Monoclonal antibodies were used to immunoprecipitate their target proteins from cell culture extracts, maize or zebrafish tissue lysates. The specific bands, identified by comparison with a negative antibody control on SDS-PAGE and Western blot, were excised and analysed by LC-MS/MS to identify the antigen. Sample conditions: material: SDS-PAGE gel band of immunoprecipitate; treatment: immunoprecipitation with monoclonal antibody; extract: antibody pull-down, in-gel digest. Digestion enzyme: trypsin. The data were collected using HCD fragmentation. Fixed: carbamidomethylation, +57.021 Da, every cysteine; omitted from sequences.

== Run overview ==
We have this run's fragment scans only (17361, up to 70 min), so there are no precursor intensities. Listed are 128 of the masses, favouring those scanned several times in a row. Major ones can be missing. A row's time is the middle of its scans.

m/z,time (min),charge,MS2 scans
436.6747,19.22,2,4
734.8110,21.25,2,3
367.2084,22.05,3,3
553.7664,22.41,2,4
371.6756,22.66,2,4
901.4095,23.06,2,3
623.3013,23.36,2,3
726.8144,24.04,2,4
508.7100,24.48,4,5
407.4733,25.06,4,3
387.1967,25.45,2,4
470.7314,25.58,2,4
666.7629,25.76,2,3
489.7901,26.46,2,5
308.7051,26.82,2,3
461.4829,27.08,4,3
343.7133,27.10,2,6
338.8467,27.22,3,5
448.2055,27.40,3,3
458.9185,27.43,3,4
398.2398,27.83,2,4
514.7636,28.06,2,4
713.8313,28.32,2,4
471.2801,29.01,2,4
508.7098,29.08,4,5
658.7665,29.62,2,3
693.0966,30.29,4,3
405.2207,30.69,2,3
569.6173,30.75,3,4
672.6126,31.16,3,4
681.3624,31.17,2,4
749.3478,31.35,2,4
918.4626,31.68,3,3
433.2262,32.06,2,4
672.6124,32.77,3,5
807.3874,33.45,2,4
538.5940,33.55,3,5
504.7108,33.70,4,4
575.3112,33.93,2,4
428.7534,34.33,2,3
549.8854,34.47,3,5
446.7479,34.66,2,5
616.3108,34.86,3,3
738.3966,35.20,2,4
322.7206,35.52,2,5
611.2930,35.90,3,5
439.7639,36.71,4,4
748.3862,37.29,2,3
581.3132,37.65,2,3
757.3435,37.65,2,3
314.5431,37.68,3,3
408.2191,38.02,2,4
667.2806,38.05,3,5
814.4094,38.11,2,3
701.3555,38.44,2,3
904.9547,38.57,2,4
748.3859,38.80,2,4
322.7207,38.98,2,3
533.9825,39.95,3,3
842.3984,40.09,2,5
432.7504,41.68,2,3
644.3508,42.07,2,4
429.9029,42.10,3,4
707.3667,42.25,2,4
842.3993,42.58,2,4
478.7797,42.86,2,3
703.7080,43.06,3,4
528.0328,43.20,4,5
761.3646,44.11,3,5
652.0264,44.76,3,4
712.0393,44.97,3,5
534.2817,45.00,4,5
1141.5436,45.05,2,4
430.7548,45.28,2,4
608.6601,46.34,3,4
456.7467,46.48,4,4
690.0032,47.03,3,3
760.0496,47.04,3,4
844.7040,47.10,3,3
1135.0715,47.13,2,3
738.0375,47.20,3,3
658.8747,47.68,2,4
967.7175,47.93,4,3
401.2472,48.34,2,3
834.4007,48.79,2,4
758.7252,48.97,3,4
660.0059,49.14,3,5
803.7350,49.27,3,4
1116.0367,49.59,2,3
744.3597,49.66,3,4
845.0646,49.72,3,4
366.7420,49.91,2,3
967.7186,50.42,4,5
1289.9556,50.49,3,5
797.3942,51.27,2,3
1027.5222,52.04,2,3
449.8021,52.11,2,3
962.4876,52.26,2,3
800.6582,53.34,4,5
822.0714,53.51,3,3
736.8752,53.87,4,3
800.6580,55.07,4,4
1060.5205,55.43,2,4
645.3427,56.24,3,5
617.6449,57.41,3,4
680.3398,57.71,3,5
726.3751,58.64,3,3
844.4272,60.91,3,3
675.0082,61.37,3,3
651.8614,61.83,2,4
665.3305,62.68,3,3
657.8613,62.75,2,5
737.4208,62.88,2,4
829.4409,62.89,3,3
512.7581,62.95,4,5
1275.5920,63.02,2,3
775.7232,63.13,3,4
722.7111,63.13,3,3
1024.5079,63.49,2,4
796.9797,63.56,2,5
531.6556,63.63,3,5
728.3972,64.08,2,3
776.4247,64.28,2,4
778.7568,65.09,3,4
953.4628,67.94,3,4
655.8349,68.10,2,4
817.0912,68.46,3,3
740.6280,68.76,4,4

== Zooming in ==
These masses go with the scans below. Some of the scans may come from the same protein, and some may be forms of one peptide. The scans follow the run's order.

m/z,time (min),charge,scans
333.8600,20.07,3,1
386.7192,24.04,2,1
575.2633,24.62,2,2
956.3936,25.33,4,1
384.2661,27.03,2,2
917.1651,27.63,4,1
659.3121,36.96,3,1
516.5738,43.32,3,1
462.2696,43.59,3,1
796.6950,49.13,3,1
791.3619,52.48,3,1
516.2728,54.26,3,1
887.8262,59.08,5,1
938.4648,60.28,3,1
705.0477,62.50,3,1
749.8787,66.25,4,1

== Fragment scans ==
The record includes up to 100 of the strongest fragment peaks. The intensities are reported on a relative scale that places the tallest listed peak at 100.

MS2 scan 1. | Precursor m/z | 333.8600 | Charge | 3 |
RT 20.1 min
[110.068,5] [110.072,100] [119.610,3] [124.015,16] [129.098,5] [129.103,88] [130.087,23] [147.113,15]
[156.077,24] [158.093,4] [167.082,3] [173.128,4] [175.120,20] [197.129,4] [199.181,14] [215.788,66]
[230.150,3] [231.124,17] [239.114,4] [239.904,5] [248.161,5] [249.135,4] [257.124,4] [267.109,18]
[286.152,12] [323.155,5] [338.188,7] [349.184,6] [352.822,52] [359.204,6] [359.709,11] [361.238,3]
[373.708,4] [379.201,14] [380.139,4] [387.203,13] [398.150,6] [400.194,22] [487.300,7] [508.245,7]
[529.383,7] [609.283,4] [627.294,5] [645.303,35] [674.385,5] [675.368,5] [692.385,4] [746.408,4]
Explained peaks:
110.072 → Imm-H
129.103 → y1-H2O
130.087 → y1-NH3
147.113 → y1
199.181 → a2
230.150 → y2-H2O
248.161 → y2
323.155 → y5²⁺
379.201 → y3
380.139 → int HEM-H2O
387.203 → y6²⁺
398.150 → int HEM
508.245 → y4
627.294 → y5-H2O
645.303 → y5
Sequences that fit:
* LIKHEMTK, probability 0.99
Source protein: Mitochondrial pyruvate carrier 1 (MPC1, Q9Y5U8, Homo sapiens)

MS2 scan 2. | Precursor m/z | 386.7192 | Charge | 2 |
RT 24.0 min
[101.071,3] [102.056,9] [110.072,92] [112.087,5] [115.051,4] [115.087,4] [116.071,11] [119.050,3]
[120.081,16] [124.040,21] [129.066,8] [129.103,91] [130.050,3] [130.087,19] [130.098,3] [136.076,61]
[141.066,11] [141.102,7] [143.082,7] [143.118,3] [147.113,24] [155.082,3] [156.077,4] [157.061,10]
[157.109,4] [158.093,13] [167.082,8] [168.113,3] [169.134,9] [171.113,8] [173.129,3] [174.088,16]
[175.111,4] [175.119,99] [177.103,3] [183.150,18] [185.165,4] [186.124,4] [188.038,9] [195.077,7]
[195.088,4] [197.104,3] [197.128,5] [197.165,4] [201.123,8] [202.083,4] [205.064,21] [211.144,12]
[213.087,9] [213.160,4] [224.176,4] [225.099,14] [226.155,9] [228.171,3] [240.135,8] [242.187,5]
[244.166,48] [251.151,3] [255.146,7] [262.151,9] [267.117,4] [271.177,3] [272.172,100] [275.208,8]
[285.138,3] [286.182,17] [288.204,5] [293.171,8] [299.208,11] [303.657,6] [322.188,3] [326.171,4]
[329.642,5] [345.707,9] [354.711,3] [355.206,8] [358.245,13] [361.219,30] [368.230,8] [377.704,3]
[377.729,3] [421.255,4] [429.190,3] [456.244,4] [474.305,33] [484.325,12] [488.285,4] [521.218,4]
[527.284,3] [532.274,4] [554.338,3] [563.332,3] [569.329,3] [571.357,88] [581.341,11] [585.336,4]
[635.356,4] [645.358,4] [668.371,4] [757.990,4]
Explained peaks:
112.087 → Imm-R-NH3
157.109 → y1-H2O
158.093 → y1-NH3
174.088 → a2
175.119 → y1
202.083 → b2
262.151 → y2
286.182 → y5²⁺
361.219 → y3
474.305 → y4
571.357 → y5
Sequences that fit:
* NSPLVSR, probability 0.70
Source protein: Malate dehydrogenase, mitochondrial (MDH2, P40926, Homo sapiens), if the peptide is right

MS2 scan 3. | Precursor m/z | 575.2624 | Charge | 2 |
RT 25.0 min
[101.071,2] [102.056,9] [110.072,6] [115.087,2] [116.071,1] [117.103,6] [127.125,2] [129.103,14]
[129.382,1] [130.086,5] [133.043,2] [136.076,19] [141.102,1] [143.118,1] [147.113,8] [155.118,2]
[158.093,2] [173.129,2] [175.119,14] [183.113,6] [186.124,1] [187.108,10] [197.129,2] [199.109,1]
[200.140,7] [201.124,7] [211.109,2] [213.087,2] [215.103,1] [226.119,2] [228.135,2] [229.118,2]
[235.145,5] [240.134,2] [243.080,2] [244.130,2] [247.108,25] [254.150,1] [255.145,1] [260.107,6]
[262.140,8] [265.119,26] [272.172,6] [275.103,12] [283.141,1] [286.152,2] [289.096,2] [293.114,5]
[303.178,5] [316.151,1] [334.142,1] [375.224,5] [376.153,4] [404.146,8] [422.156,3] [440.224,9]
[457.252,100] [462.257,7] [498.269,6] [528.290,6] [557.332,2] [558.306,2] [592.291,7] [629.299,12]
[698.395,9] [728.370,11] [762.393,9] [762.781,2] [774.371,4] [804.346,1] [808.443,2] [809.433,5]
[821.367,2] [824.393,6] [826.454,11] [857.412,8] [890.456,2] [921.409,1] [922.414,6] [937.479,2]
Explained peaks:
101.071 → Imm-Q
102.056 → a1
136.076 → Imm-Y
158.093 → y1-NH3
175.119 → y1
201.124 → int EV-CO
211.109 → int EV-H2O
213.087 → int DP
229.118 → int EV
265.119 → a2
275.103 → b2-H2O
283.141 → int PGQ
286.152 → y2-NH3
293.114 → b2
303.178 → y2
404.146 → b3-H2O
422.156 → b3
440.224 → y4-NH3
457.252 → y4
629.299 → y6
728.370 → y7
857.412 → y8
Sequences that fit:
* EYEVGDPGQR, probability 0.99
Source protein: AT-rich interactive domain-containing protein 1A (ARID1A, O14497, Homo sapiens)

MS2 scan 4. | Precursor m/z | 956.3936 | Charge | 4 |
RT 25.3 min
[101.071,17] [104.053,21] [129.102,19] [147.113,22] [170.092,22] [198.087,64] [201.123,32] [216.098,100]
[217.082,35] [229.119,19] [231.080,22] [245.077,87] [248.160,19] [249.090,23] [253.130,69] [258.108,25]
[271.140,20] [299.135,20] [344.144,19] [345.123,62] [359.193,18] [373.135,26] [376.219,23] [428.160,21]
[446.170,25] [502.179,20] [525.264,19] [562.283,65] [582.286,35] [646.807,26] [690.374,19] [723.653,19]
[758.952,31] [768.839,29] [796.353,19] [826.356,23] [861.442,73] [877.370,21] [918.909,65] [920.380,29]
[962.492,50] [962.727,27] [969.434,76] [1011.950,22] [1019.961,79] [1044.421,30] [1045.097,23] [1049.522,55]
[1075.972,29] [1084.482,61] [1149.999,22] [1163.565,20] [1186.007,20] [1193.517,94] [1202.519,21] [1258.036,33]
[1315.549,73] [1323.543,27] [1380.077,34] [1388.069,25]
Explained peaks:
101.071 → Imm-Q
104.053 → Imm-M
129.102 → y1-H2O
147.113 → y1
198.087 → b3-H2O
201.123 → int DL-CO
216.098 → b3
217.082 → int TD
229.119 → int DL
231.080 → int TM(ox)-H2O
245.077 → int DE
248.160 → y2
249.090 → int TM(ox)
253.130 → y4²⁺
258.108 → int EQ
299.135 → b4-CH4SO
344.144 → int DLD
345.123 → b4-H2O
359.193 → y3-NH3
373.135 → int DEQ
376.219 → y3
446.170 → b5-H2O
502.179 → int DEQE
525.264 → y10²⁺
562.283 → y5
582.286 → y11²⁺
646.807 → y12²⁺
690.374 → y6
768.839 → y14²⁺
826.356 → y15²⁺
861.442 → y8
877.370 → y24³⁺
918.909 → y17²⁺
920.380 → y25³⁺
962.492 → y9
969.434 → y18²⁺
1019.961 → y19²⁺
1044.421 → y28³⁺
1049.522 → y10
1075.972 → y20-NH3²⁺
1084.482 → y20²⁺
1149.999 → y21²⁺
1163.565 → y11
1193.517 → y22²⁺
1258.036 → y23²⁺
1315.549 → y24²⁺
1380.077 → y25²⁺
Sequences that fit:
* GGTM(ox)TDLDEQEDESMETTGKDEDENSTGNKGEQTK, probability 0.99
Source protein: SWI/SNF complex subunit SMARCC2 (SMARCC2, Q8TAQ2, Homo sapiens)

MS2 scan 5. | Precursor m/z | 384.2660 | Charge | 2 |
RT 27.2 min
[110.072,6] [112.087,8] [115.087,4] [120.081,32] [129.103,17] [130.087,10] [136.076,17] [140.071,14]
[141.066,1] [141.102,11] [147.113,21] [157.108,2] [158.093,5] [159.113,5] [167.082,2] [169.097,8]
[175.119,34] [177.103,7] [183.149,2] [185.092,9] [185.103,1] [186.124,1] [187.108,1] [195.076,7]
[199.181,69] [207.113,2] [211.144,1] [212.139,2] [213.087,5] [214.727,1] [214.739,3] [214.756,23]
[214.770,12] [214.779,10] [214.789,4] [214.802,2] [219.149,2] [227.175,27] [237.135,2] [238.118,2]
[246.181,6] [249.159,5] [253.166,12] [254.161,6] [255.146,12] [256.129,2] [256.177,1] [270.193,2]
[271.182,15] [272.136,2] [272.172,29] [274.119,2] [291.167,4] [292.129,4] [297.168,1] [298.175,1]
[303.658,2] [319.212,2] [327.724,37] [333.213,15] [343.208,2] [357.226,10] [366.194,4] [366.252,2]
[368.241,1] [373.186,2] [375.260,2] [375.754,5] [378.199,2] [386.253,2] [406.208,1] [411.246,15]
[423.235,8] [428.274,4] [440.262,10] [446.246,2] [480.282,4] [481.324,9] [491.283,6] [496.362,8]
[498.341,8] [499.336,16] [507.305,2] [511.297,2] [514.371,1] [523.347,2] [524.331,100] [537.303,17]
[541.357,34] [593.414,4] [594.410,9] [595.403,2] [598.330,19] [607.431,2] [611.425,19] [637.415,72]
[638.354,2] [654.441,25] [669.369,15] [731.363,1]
Explained peaks: -
Sequences that fit: unidentified

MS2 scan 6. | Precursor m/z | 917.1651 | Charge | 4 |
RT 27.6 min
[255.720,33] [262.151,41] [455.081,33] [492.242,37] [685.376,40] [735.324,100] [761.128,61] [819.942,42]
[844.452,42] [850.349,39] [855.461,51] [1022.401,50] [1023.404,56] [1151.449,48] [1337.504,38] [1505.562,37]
Explained peaks:
262.151 → y2
492.242 → y4
685.376 → b13²⁺
735.324 → y7
819.942 → b16²⁺
844.452 → b8
850.349 → y8
855.461 → b17²⁺
1022.401 → y10
1023.404 → y10 M+1
1151.449 → y11
1337.504 → y13
1505.562 → y15-H2O
Sequences that fit:
* RLSESSALKQPATPTAAESSEGEGEEGDDGGETESR picked at isotope +1, probability 0.90
Source protein: ATPase WRNIP1 (WRNIP1, Q96S55, Homo sapiens)

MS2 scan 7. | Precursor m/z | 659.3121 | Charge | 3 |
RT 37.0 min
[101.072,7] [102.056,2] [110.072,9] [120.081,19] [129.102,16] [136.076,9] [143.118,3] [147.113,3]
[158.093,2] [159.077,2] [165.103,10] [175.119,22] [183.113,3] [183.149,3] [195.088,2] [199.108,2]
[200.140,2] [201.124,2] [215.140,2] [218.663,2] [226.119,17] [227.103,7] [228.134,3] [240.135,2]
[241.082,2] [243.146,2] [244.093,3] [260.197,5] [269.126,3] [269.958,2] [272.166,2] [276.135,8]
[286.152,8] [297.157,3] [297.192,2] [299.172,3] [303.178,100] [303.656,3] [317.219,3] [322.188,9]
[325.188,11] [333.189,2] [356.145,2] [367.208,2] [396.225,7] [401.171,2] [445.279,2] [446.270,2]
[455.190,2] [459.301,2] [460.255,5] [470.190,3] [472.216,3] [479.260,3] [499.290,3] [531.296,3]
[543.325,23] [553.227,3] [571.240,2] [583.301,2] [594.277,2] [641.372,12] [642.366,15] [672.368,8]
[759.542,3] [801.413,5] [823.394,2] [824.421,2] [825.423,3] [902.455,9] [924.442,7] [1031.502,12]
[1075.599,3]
Explained peaks:
101.072 → Imm-Q
102.056 → Imm-E
120.081 → Imm-F
158.093 → y1-NH3
175.119 → y1
272.166 → y5²⁺
276.135 → b2
333.189 → y3
356.145 → int PEE
446.270 → y4
470.190 → int PEEN
543.325 → y5
571.240 → int PEENT
672.368 → y6
801.413 → y7
902.455 → y8
1031.502 → y9
Sequences that fit:
* FQPEENTVETEEPLSAR, probability 0.99
Source protein: GRAM domain-containing protein 4 (GRAMD4, Q6IC98, Homo sapiens)

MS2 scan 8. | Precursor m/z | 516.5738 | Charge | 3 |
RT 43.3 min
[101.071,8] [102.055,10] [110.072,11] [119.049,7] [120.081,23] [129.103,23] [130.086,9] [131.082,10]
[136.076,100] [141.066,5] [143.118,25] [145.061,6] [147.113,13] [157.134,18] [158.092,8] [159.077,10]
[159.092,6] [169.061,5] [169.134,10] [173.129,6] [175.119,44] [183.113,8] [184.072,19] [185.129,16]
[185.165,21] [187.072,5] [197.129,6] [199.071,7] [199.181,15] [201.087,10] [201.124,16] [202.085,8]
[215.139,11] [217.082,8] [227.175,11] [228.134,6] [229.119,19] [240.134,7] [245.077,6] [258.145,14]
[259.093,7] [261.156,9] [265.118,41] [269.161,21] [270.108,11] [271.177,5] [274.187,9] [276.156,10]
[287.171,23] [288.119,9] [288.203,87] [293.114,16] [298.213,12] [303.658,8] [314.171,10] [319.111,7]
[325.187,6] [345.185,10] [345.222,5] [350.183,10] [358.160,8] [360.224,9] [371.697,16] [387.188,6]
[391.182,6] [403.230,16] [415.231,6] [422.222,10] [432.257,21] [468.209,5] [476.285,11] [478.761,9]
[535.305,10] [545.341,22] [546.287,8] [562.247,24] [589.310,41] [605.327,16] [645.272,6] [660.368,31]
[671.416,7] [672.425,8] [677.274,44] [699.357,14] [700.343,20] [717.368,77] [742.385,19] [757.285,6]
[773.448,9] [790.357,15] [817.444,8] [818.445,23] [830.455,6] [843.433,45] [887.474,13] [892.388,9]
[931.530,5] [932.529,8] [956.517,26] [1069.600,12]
Explained peaks:
102.055 → Imm-E
129.103 → y1-H2O
130.086 → y1-NH3
131.082 → a2
141.066 → b2-H2O
147.113 → y1
159.077 → b2
258.145 → y2-H2O
270.108 → b3-H2O
276.156 → y2
288.119 → b3
387.188 → b4
391.182 → y3
562.247 → y5
645.272 → b6
677.274 → y6
790.357 → y7
Sequences that fit:
* ASEVEEILDGNDEK, probability 0.90
Source protein: SWI/SNF-related matrix-associated actin-dependent regulator of chromatin subfamily B member 1 (SMARCB1, Q12824, Homo sapiens)

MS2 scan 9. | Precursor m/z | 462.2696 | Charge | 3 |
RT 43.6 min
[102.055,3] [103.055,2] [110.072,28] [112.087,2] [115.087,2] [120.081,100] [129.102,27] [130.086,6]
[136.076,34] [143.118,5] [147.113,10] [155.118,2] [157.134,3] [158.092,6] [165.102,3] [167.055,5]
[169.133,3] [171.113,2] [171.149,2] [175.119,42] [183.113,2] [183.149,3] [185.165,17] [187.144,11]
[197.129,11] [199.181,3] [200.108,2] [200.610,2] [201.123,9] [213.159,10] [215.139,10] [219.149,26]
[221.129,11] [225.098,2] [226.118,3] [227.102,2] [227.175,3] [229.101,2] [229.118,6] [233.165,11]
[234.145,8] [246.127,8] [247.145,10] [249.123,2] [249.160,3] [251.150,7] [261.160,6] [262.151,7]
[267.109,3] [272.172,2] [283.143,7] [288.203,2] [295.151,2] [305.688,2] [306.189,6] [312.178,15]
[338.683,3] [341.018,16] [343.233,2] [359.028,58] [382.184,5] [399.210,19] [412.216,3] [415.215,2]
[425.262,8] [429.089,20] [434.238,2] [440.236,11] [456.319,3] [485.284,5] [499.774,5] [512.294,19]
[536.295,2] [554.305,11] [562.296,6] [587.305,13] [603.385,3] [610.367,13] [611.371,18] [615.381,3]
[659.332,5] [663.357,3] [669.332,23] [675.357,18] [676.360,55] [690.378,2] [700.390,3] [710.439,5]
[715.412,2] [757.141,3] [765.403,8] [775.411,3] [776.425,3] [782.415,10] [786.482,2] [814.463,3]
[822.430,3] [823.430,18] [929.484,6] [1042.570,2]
Explained peaks:
102.055 → Imm-E
110.072 → Imm-H
112.087 → Imm-R-NH3
120.081 → Imm-F
158.092 → y1-NH3
175.119 → y1
295.151 → y2-NH3
312.178 → y2
343.233 → b3
425.262 → y3
456.319 → b4
536.295 → y4-H2O
554.305 → y4
603.385 → b5
669.332 → y5
782.415 → y6
929.484 → y7
1042.570 → y8
Sequences that fit:
* KTILFIDEIHR, probability 0.99
Source protein: ATPase WRNIP1 (WRNIP1, Q96S55, Homo sapiens)

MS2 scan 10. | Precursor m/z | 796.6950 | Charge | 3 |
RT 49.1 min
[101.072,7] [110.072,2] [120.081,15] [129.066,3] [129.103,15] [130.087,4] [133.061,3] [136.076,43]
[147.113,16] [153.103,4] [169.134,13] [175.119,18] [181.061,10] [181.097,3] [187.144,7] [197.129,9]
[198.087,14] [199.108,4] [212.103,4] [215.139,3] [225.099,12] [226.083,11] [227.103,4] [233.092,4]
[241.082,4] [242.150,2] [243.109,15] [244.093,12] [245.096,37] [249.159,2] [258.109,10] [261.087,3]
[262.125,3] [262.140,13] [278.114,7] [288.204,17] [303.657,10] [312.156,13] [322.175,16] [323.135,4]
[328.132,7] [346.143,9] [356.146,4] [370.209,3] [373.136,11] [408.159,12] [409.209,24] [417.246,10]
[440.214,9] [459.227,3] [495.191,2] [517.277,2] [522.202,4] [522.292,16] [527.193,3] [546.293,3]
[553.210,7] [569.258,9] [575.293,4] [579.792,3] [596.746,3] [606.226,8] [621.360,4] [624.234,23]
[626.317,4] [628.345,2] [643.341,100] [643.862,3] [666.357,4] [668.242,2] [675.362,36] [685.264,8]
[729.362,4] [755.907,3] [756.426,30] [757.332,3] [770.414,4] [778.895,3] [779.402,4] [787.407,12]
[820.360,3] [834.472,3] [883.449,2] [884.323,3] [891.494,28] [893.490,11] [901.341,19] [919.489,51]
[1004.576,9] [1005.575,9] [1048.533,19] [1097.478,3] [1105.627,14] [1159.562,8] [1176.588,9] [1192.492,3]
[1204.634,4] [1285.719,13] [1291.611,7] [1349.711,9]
Explained peaks:
101.072 → Imm-Q
136.076 → Imm-Y
175.119 → y1
261.087 → b2-NH3
278.114 → b2
288.204 → y2
312.156 → int PVD
322.175 → y5²⁺
356.146 → int PEE
373.136 → int DQE
408.159 → int PM(ox)Y
417.246 → y3
440.214 → int PVDQ
495.191 → int PM(ox)YS
522.202 → b4
546.293 → y4
569.258 → int PVDQE
579.792 → y9-H2O²⁺
624.234 → int PM(ox)YSE
626.317 → y5-NH3
643.341 → y5
668.242 → b5-NH3
685.264 → b5
756.426 → y6
901.341 → b7
919.489 → y7
1048.533 → y8
1159.562 → y9-NH3
1176.588 → y9
1291.611 → y10
Sequences that fit:
* YNPM(ox)YSEPVDQEYLPEELR, probability 0.99
Source protein: ATPase WRNIP1 (WRNIP1, Q96S55, Homo sapiens)

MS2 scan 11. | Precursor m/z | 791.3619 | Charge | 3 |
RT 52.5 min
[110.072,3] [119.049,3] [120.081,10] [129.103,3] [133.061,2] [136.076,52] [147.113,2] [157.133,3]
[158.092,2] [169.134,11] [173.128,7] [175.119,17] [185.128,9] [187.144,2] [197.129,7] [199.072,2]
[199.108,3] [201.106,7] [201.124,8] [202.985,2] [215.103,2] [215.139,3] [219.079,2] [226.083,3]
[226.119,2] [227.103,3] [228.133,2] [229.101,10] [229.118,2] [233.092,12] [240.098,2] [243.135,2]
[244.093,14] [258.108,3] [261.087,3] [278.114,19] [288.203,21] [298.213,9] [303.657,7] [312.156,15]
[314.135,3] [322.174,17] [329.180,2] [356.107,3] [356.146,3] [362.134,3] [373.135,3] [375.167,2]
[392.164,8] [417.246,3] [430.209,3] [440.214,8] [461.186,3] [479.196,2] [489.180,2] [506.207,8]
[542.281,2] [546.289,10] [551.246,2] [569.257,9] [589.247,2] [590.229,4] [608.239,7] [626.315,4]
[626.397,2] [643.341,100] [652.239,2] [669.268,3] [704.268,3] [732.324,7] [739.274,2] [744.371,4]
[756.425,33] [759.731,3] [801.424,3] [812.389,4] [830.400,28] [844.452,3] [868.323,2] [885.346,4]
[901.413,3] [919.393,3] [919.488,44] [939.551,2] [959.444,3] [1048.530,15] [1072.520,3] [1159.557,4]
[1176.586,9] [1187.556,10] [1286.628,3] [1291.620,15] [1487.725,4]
Relative to scan 10, this peptide measures about 16.00 Da lighter. The peaks in common include scan 10's y4, y5, y5²⁺, y6, y7, y8, y9 and y10. Moved by the same mass: scan 10's b4 to 506.207, b5 to 669.268, b7 to 885.346.
Explained peaks:
136.076 → Imm-Y
158.092 → y1-NH3
169.134 → int PV-CO
175.119 → y1
197.129 → int PV
199.108 → int EP-CO
201.106 → int PM-CO
215.103 → int VD
215.139 → int EL-CO
227.103 → int EP
229.101 → int PM
240.098 → int QE-H2O
243.135 → int EL
244.093 → int DQ
258.108 → int QE
261.087 → b2-NH3
278.114 → b2
288.203 → y2
312.156 → int PVD
314.135 → int SEP
322.174 → y5²⁺
356.146 → int PEE
373.135 → int DQE
375.167 → b3
392.164 → int PMY
417.246 → y3
440.214 → int PVDQ
479.196 → int PMYS
489.180 → b4-NH3
506.207 → b4
546.289 → y4
569.257 → int PVDQE
608.239 → int PMYSE
626.315 → y5-NH3
643.341 → y5
652.239 → b5-NH3
669.268 → b5
732.324 → int PVDQEY
739.274 → b6-NH3
744.371 → y12²⁺
756.425 → y6
868.323 → b7-NH3
885.346 → b7
919.488 → y7
1048.530 → y8
1159.557 → y9-NH3
1176.586 → y9
1291.620 → y10
1487.725 → y12
Sequences that fit:
* YNPMYSEPVDQEYLPEELR, probability 0.99
Source protein: ATPase WRNIP1 (WRNIP1, Q96S55, Homo sapiens)

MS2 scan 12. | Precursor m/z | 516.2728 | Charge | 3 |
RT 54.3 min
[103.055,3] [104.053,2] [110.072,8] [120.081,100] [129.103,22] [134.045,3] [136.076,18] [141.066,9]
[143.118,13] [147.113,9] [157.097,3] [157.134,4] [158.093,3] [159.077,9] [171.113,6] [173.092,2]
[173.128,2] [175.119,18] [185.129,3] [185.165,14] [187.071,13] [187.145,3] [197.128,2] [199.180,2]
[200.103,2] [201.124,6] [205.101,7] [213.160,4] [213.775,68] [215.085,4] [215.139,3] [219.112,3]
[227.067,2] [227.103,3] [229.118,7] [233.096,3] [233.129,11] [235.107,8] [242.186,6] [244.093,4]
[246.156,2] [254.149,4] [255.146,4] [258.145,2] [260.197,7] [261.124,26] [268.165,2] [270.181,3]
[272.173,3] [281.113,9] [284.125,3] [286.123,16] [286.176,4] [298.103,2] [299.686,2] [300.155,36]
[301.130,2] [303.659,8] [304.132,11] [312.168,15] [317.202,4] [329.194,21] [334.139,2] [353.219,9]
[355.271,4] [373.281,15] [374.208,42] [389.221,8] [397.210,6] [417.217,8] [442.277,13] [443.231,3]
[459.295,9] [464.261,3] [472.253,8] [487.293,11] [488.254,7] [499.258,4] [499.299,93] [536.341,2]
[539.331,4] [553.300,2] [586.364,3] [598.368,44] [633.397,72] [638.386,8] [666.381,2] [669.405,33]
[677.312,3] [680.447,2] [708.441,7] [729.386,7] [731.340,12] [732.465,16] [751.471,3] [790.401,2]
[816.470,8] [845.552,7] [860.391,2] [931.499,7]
Explained peaks:
104.053 → Imm-M
120.081 → Imm-F
158.093 → y1-NH3
175.119 → y1
205.101 → a2
215.085 → b2-H2O
233.096 → b2
255.146 → y2-NH3
268.165 → int LGP
270.181 → int VGL
272.173 → y2
286.123 → b3-H2O
286.176 → int TAL
299.686 → y6²⁺
304.132 → b3
312.168 → y3-NH3
329.194 → y3
334.139 → int DFA
389.221 → a4
417.217 → b4
442.277 → y4
488.254 → b5
499.299 → y5
598.368 → y6
669.405 → y7
731.340 → b7
816.470 → y8
860.391 → b8-H2O
931.499 → y9
Sequences that fit:
* MTALAQDFAVGLGPR, probability 0.99
Source protein: Carnitine O-palmitoyltransferase 1, liver isoform (CPT1A, P50416, Homo sapiens)

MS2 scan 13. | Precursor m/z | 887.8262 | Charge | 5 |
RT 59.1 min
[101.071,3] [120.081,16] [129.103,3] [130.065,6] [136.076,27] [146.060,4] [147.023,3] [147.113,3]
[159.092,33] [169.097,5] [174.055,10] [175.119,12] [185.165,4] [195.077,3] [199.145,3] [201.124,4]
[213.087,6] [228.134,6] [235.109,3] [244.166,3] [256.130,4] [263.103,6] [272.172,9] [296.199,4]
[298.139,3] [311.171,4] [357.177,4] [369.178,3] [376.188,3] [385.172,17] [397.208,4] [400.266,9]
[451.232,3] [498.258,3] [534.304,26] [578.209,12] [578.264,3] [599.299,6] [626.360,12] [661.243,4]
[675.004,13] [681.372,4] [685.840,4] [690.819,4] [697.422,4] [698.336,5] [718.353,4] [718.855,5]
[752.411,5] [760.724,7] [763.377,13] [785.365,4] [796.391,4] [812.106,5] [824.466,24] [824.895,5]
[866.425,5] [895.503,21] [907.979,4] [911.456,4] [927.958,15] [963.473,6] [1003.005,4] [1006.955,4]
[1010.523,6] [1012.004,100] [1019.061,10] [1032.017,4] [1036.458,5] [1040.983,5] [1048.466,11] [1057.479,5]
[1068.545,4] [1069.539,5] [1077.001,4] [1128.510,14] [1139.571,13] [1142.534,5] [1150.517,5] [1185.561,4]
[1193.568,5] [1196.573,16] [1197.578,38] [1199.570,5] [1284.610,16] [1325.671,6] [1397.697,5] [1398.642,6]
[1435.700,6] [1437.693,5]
Explained peaks:
101.071 → Imm-Q
136.076 → Imm-Y
159.092 → Imm-W
169.097 → int PA
175.119 → y1
213.087 → int PD
228.134 → int QV
256.130 → int PAS
272.172 → y2
385.172 → int PASE
400.266 → y3
498.258 → int PASEI
578.209 → int PDSYD
626.360 → y5
675.004 → y19³⁺
697.422 → b6
718.353 → b11²⁺
718.855 → b11²⁺ M+1
763.377 → y14²⁺
824.466 → y7
895.503 → y8
927.958 → y17²⁺
963.473 → y18²⁺
1003.005 → y19-H2O²⁺
1006.955 → b16²⁺
1010.523 → y9
1012.004 → y19²⁺
1048.466 → b17-H2O²⁺
1057.479 → b17²⁺
1068.545 → y20²⁺
1139.571 → y10
1142.534 → b29³⁺
1150.517 → b18²⁺
1325.671 → y12
1435.700 → b11
Sequences that fit:
* DKQVLLHW(diox)GYYPDSYDTWIPASEIEASVEDAPTPEKPR, probability 0.80
Source protein: SWI/SNF complex subunit SMARCC2 (SMARCC2, Q8TAQ2, Homo sapiens), if the peptide is right

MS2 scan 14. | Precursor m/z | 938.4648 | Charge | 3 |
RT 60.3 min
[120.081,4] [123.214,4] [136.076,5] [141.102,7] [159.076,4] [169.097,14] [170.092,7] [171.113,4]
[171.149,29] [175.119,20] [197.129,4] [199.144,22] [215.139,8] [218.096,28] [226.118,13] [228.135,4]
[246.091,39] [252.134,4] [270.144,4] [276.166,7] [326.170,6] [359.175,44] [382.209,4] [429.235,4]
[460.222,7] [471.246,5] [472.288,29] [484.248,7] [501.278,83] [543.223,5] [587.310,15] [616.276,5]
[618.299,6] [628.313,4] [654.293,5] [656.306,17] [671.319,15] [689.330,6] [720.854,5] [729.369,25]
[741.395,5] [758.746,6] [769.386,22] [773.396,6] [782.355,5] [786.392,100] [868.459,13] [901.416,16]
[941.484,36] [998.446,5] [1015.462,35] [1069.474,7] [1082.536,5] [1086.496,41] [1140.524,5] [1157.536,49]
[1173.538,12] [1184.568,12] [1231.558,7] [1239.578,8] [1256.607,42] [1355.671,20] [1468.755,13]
Explained peaks: -
Sequences that fit: none found

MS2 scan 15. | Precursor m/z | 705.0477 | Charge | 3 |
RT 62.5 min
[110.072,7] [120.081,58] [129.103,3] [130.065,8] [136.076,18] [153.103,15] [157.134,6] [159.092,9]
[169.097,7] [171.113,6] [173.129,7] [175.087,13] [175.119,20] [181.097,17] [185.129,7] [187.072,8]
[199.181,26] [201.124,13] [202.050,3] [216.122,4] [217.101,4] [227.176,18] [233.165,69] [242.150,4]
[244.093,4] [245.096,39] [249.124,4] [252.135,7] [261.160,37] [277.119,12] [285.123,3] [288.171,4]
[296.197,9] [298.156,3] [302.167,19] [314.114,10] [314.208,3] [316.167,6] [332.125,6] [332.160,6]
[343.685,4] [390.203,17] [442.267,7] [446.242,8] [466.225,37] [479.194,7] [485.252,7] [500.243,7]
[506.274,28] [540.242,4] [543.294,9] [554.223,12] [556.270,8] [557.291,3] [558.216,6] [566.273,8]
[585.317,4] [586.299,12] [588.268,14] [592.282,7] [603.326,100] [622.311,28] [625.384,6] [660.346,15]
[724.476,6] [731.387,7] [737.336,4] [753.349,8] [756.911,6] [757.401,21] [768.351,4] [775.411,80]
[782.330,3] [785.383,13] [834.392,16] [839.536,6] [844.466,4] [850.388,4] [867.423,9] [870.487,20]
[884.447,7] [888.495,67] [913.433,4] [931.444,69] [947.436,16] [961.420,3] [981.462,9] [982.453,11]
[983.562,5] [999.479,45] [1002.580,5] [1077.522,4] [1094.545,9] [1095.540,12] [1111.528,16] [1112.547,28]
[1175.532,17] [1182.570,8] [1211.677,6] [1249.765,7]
Explained peaks:
120.081 → Imm-F
157.134 → int LA-CO
173.129 → a2
175.119 → y1
185.129 → int LA
199.181 → int LI-CO
201.124 → b2
227.176 → int LI
242.150 → int IQ
244.093 → int QD
296.197 → b3-H2O
302.167 → y5²⁺
314.208 → b3
332.160 → int PFS
343.685 → y6-H2O²⁺
442.267 → b4
506.274 → y4
557.291 → b5
585.317 → y5-H2O
586.299 → y5-NH3
603.326 → y5
757.401 → y7-H2O
768.351 → b7-NH3
775.411 → y7
785.383 → b7
867.423 → b8-NH3
870.487 → y8-H2O
884.447 → b8
888.495 → y8
981.462 → b9-H2O
982.453 → b9-NH3
983.562 → y9-H2O
999.479 → b9
1094.545 → b10-H2O
1095.540 → b10-NH3
1211.677 → y11-H2O
Sequences that fit:
* LSIQDNNVDLILATPPFSR, probability 0.99
Source protein: AT-rich interactive domain-containing protein 1A (ARID1A, O14497, Homo sapiens) (or a close relative)

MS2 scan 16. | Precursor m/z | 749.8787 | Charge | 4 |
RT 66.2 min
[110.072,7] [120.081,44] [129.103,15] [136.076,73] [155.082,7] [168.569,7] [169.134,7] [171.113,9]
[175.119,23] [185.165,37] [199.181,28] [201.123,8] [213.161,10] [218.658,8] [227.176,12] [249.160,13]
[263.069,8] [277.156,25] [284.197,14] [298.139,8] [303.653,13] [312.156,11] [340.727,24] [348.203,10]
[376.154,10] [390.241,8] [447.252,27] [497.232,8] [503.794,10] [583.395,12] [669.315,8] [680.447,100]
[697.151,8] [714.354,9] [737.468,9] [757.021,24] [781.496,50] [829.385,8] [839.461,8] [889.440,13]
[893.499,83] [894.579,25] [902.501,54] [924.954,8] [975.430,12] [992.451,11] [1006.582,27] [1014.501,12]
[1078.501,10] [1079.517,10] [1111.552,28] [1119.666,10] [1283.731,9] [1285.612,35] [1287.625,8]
Explained peaks:
110.072 → Imm-H
136.076 → Imm-Y
155.082 → b2
175.119 → y1
348.203 → y6²⁺
376.154 → int M(ox)DL
390.241 → int LLY
447.252 → y8²⁺
503.794 → y9²⁺
829.385 → b8
893.499 → y8
975.430 → b9-NH3
992.451 → b9
1006.582 → y9
1119.666 → y10
Sequences that fit:
* GPLM(ox)VNSNYYAM(ox)DLLYILPTHIQAAR, probability 0.90
Source protein: Carnitine O-palmitoyltransferase 1, liver isoform (CPT1A, P50416, Homo sapiens)

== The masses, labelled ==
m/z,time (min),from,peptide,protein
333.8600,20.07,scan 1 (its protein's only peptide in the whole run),LIKHEMTK,MPC1 (rests on one peptide)
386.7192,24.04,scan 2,NSPLVSR (uncertain),"MDH2, if the peptide is right"
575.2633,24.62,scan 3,EYEVGDPGQR,ARID1A
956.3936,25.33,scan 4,GGTM(ox)TDLDEQEDESMETTGKDEDENSTGNKGEQTK,SMARCC2
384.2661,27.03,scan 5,unassigned,-
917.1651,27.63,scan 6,RLSESSALKQPATPTAAESSEGEGEEGDDGGETESR picked at isotope +1,WRNIP1
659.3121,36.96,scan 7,FQPEENTVETEEPLSAR,GRAMD4
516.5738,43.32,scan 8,ASEVEEILDGNDEK,SMARCB1
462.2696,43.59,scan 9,KTILFIDEIHR,WRNIP1
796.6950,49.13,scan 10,YNPM(ox)YSEPVDQEYLPEELR,WRNIP1
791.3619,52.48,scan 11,YNPMYSEPVDQEYLPEELR,WRNIP1
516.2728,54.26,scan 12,MTALAQDFAVGLGPR,CPT1A
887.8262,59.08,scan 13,DKQVLLHW(diox)GYYPDSYDTWIPASEIEASVEDAPTPEKPR (uncertain),"SMARCC2, if the peptide is right"
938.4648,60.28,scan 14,unassigned,-
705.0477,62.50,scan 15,LSIQDNNVDLILATPPFSR,ARID1A (or a close relative)
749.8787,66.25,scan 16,GPLM(ox)VNSNYYAM(ox)DLLYILPTHIQAAR,CPT1A

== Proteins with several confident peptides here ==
- Scans 3 and 15: 2 peptides of AT-rich interactive domain-containing protein 1A (ARID1A, O14497, Homo sapiens). These scans cover residues 1733-1742 and 2125-2143 of its 2285 residues. 1 of the peptides could also come from a close relative.
- Scans 6, 9, 10 and 11: 3 peptides of ATPase WRNIP1 (WRNIP1, Q96S55, Homo sapiens). These scans cover residues 73-108, 322-332 and 637-655 of its 665 residues.
- Scans 12 and 16: 2 peptides of Carnitine O-palmitoyltransferase 1, liver isoform (CPT1A, P50416, Homo sapiens). These scans cover residues 202-216 and 246-271 of its 773 residues.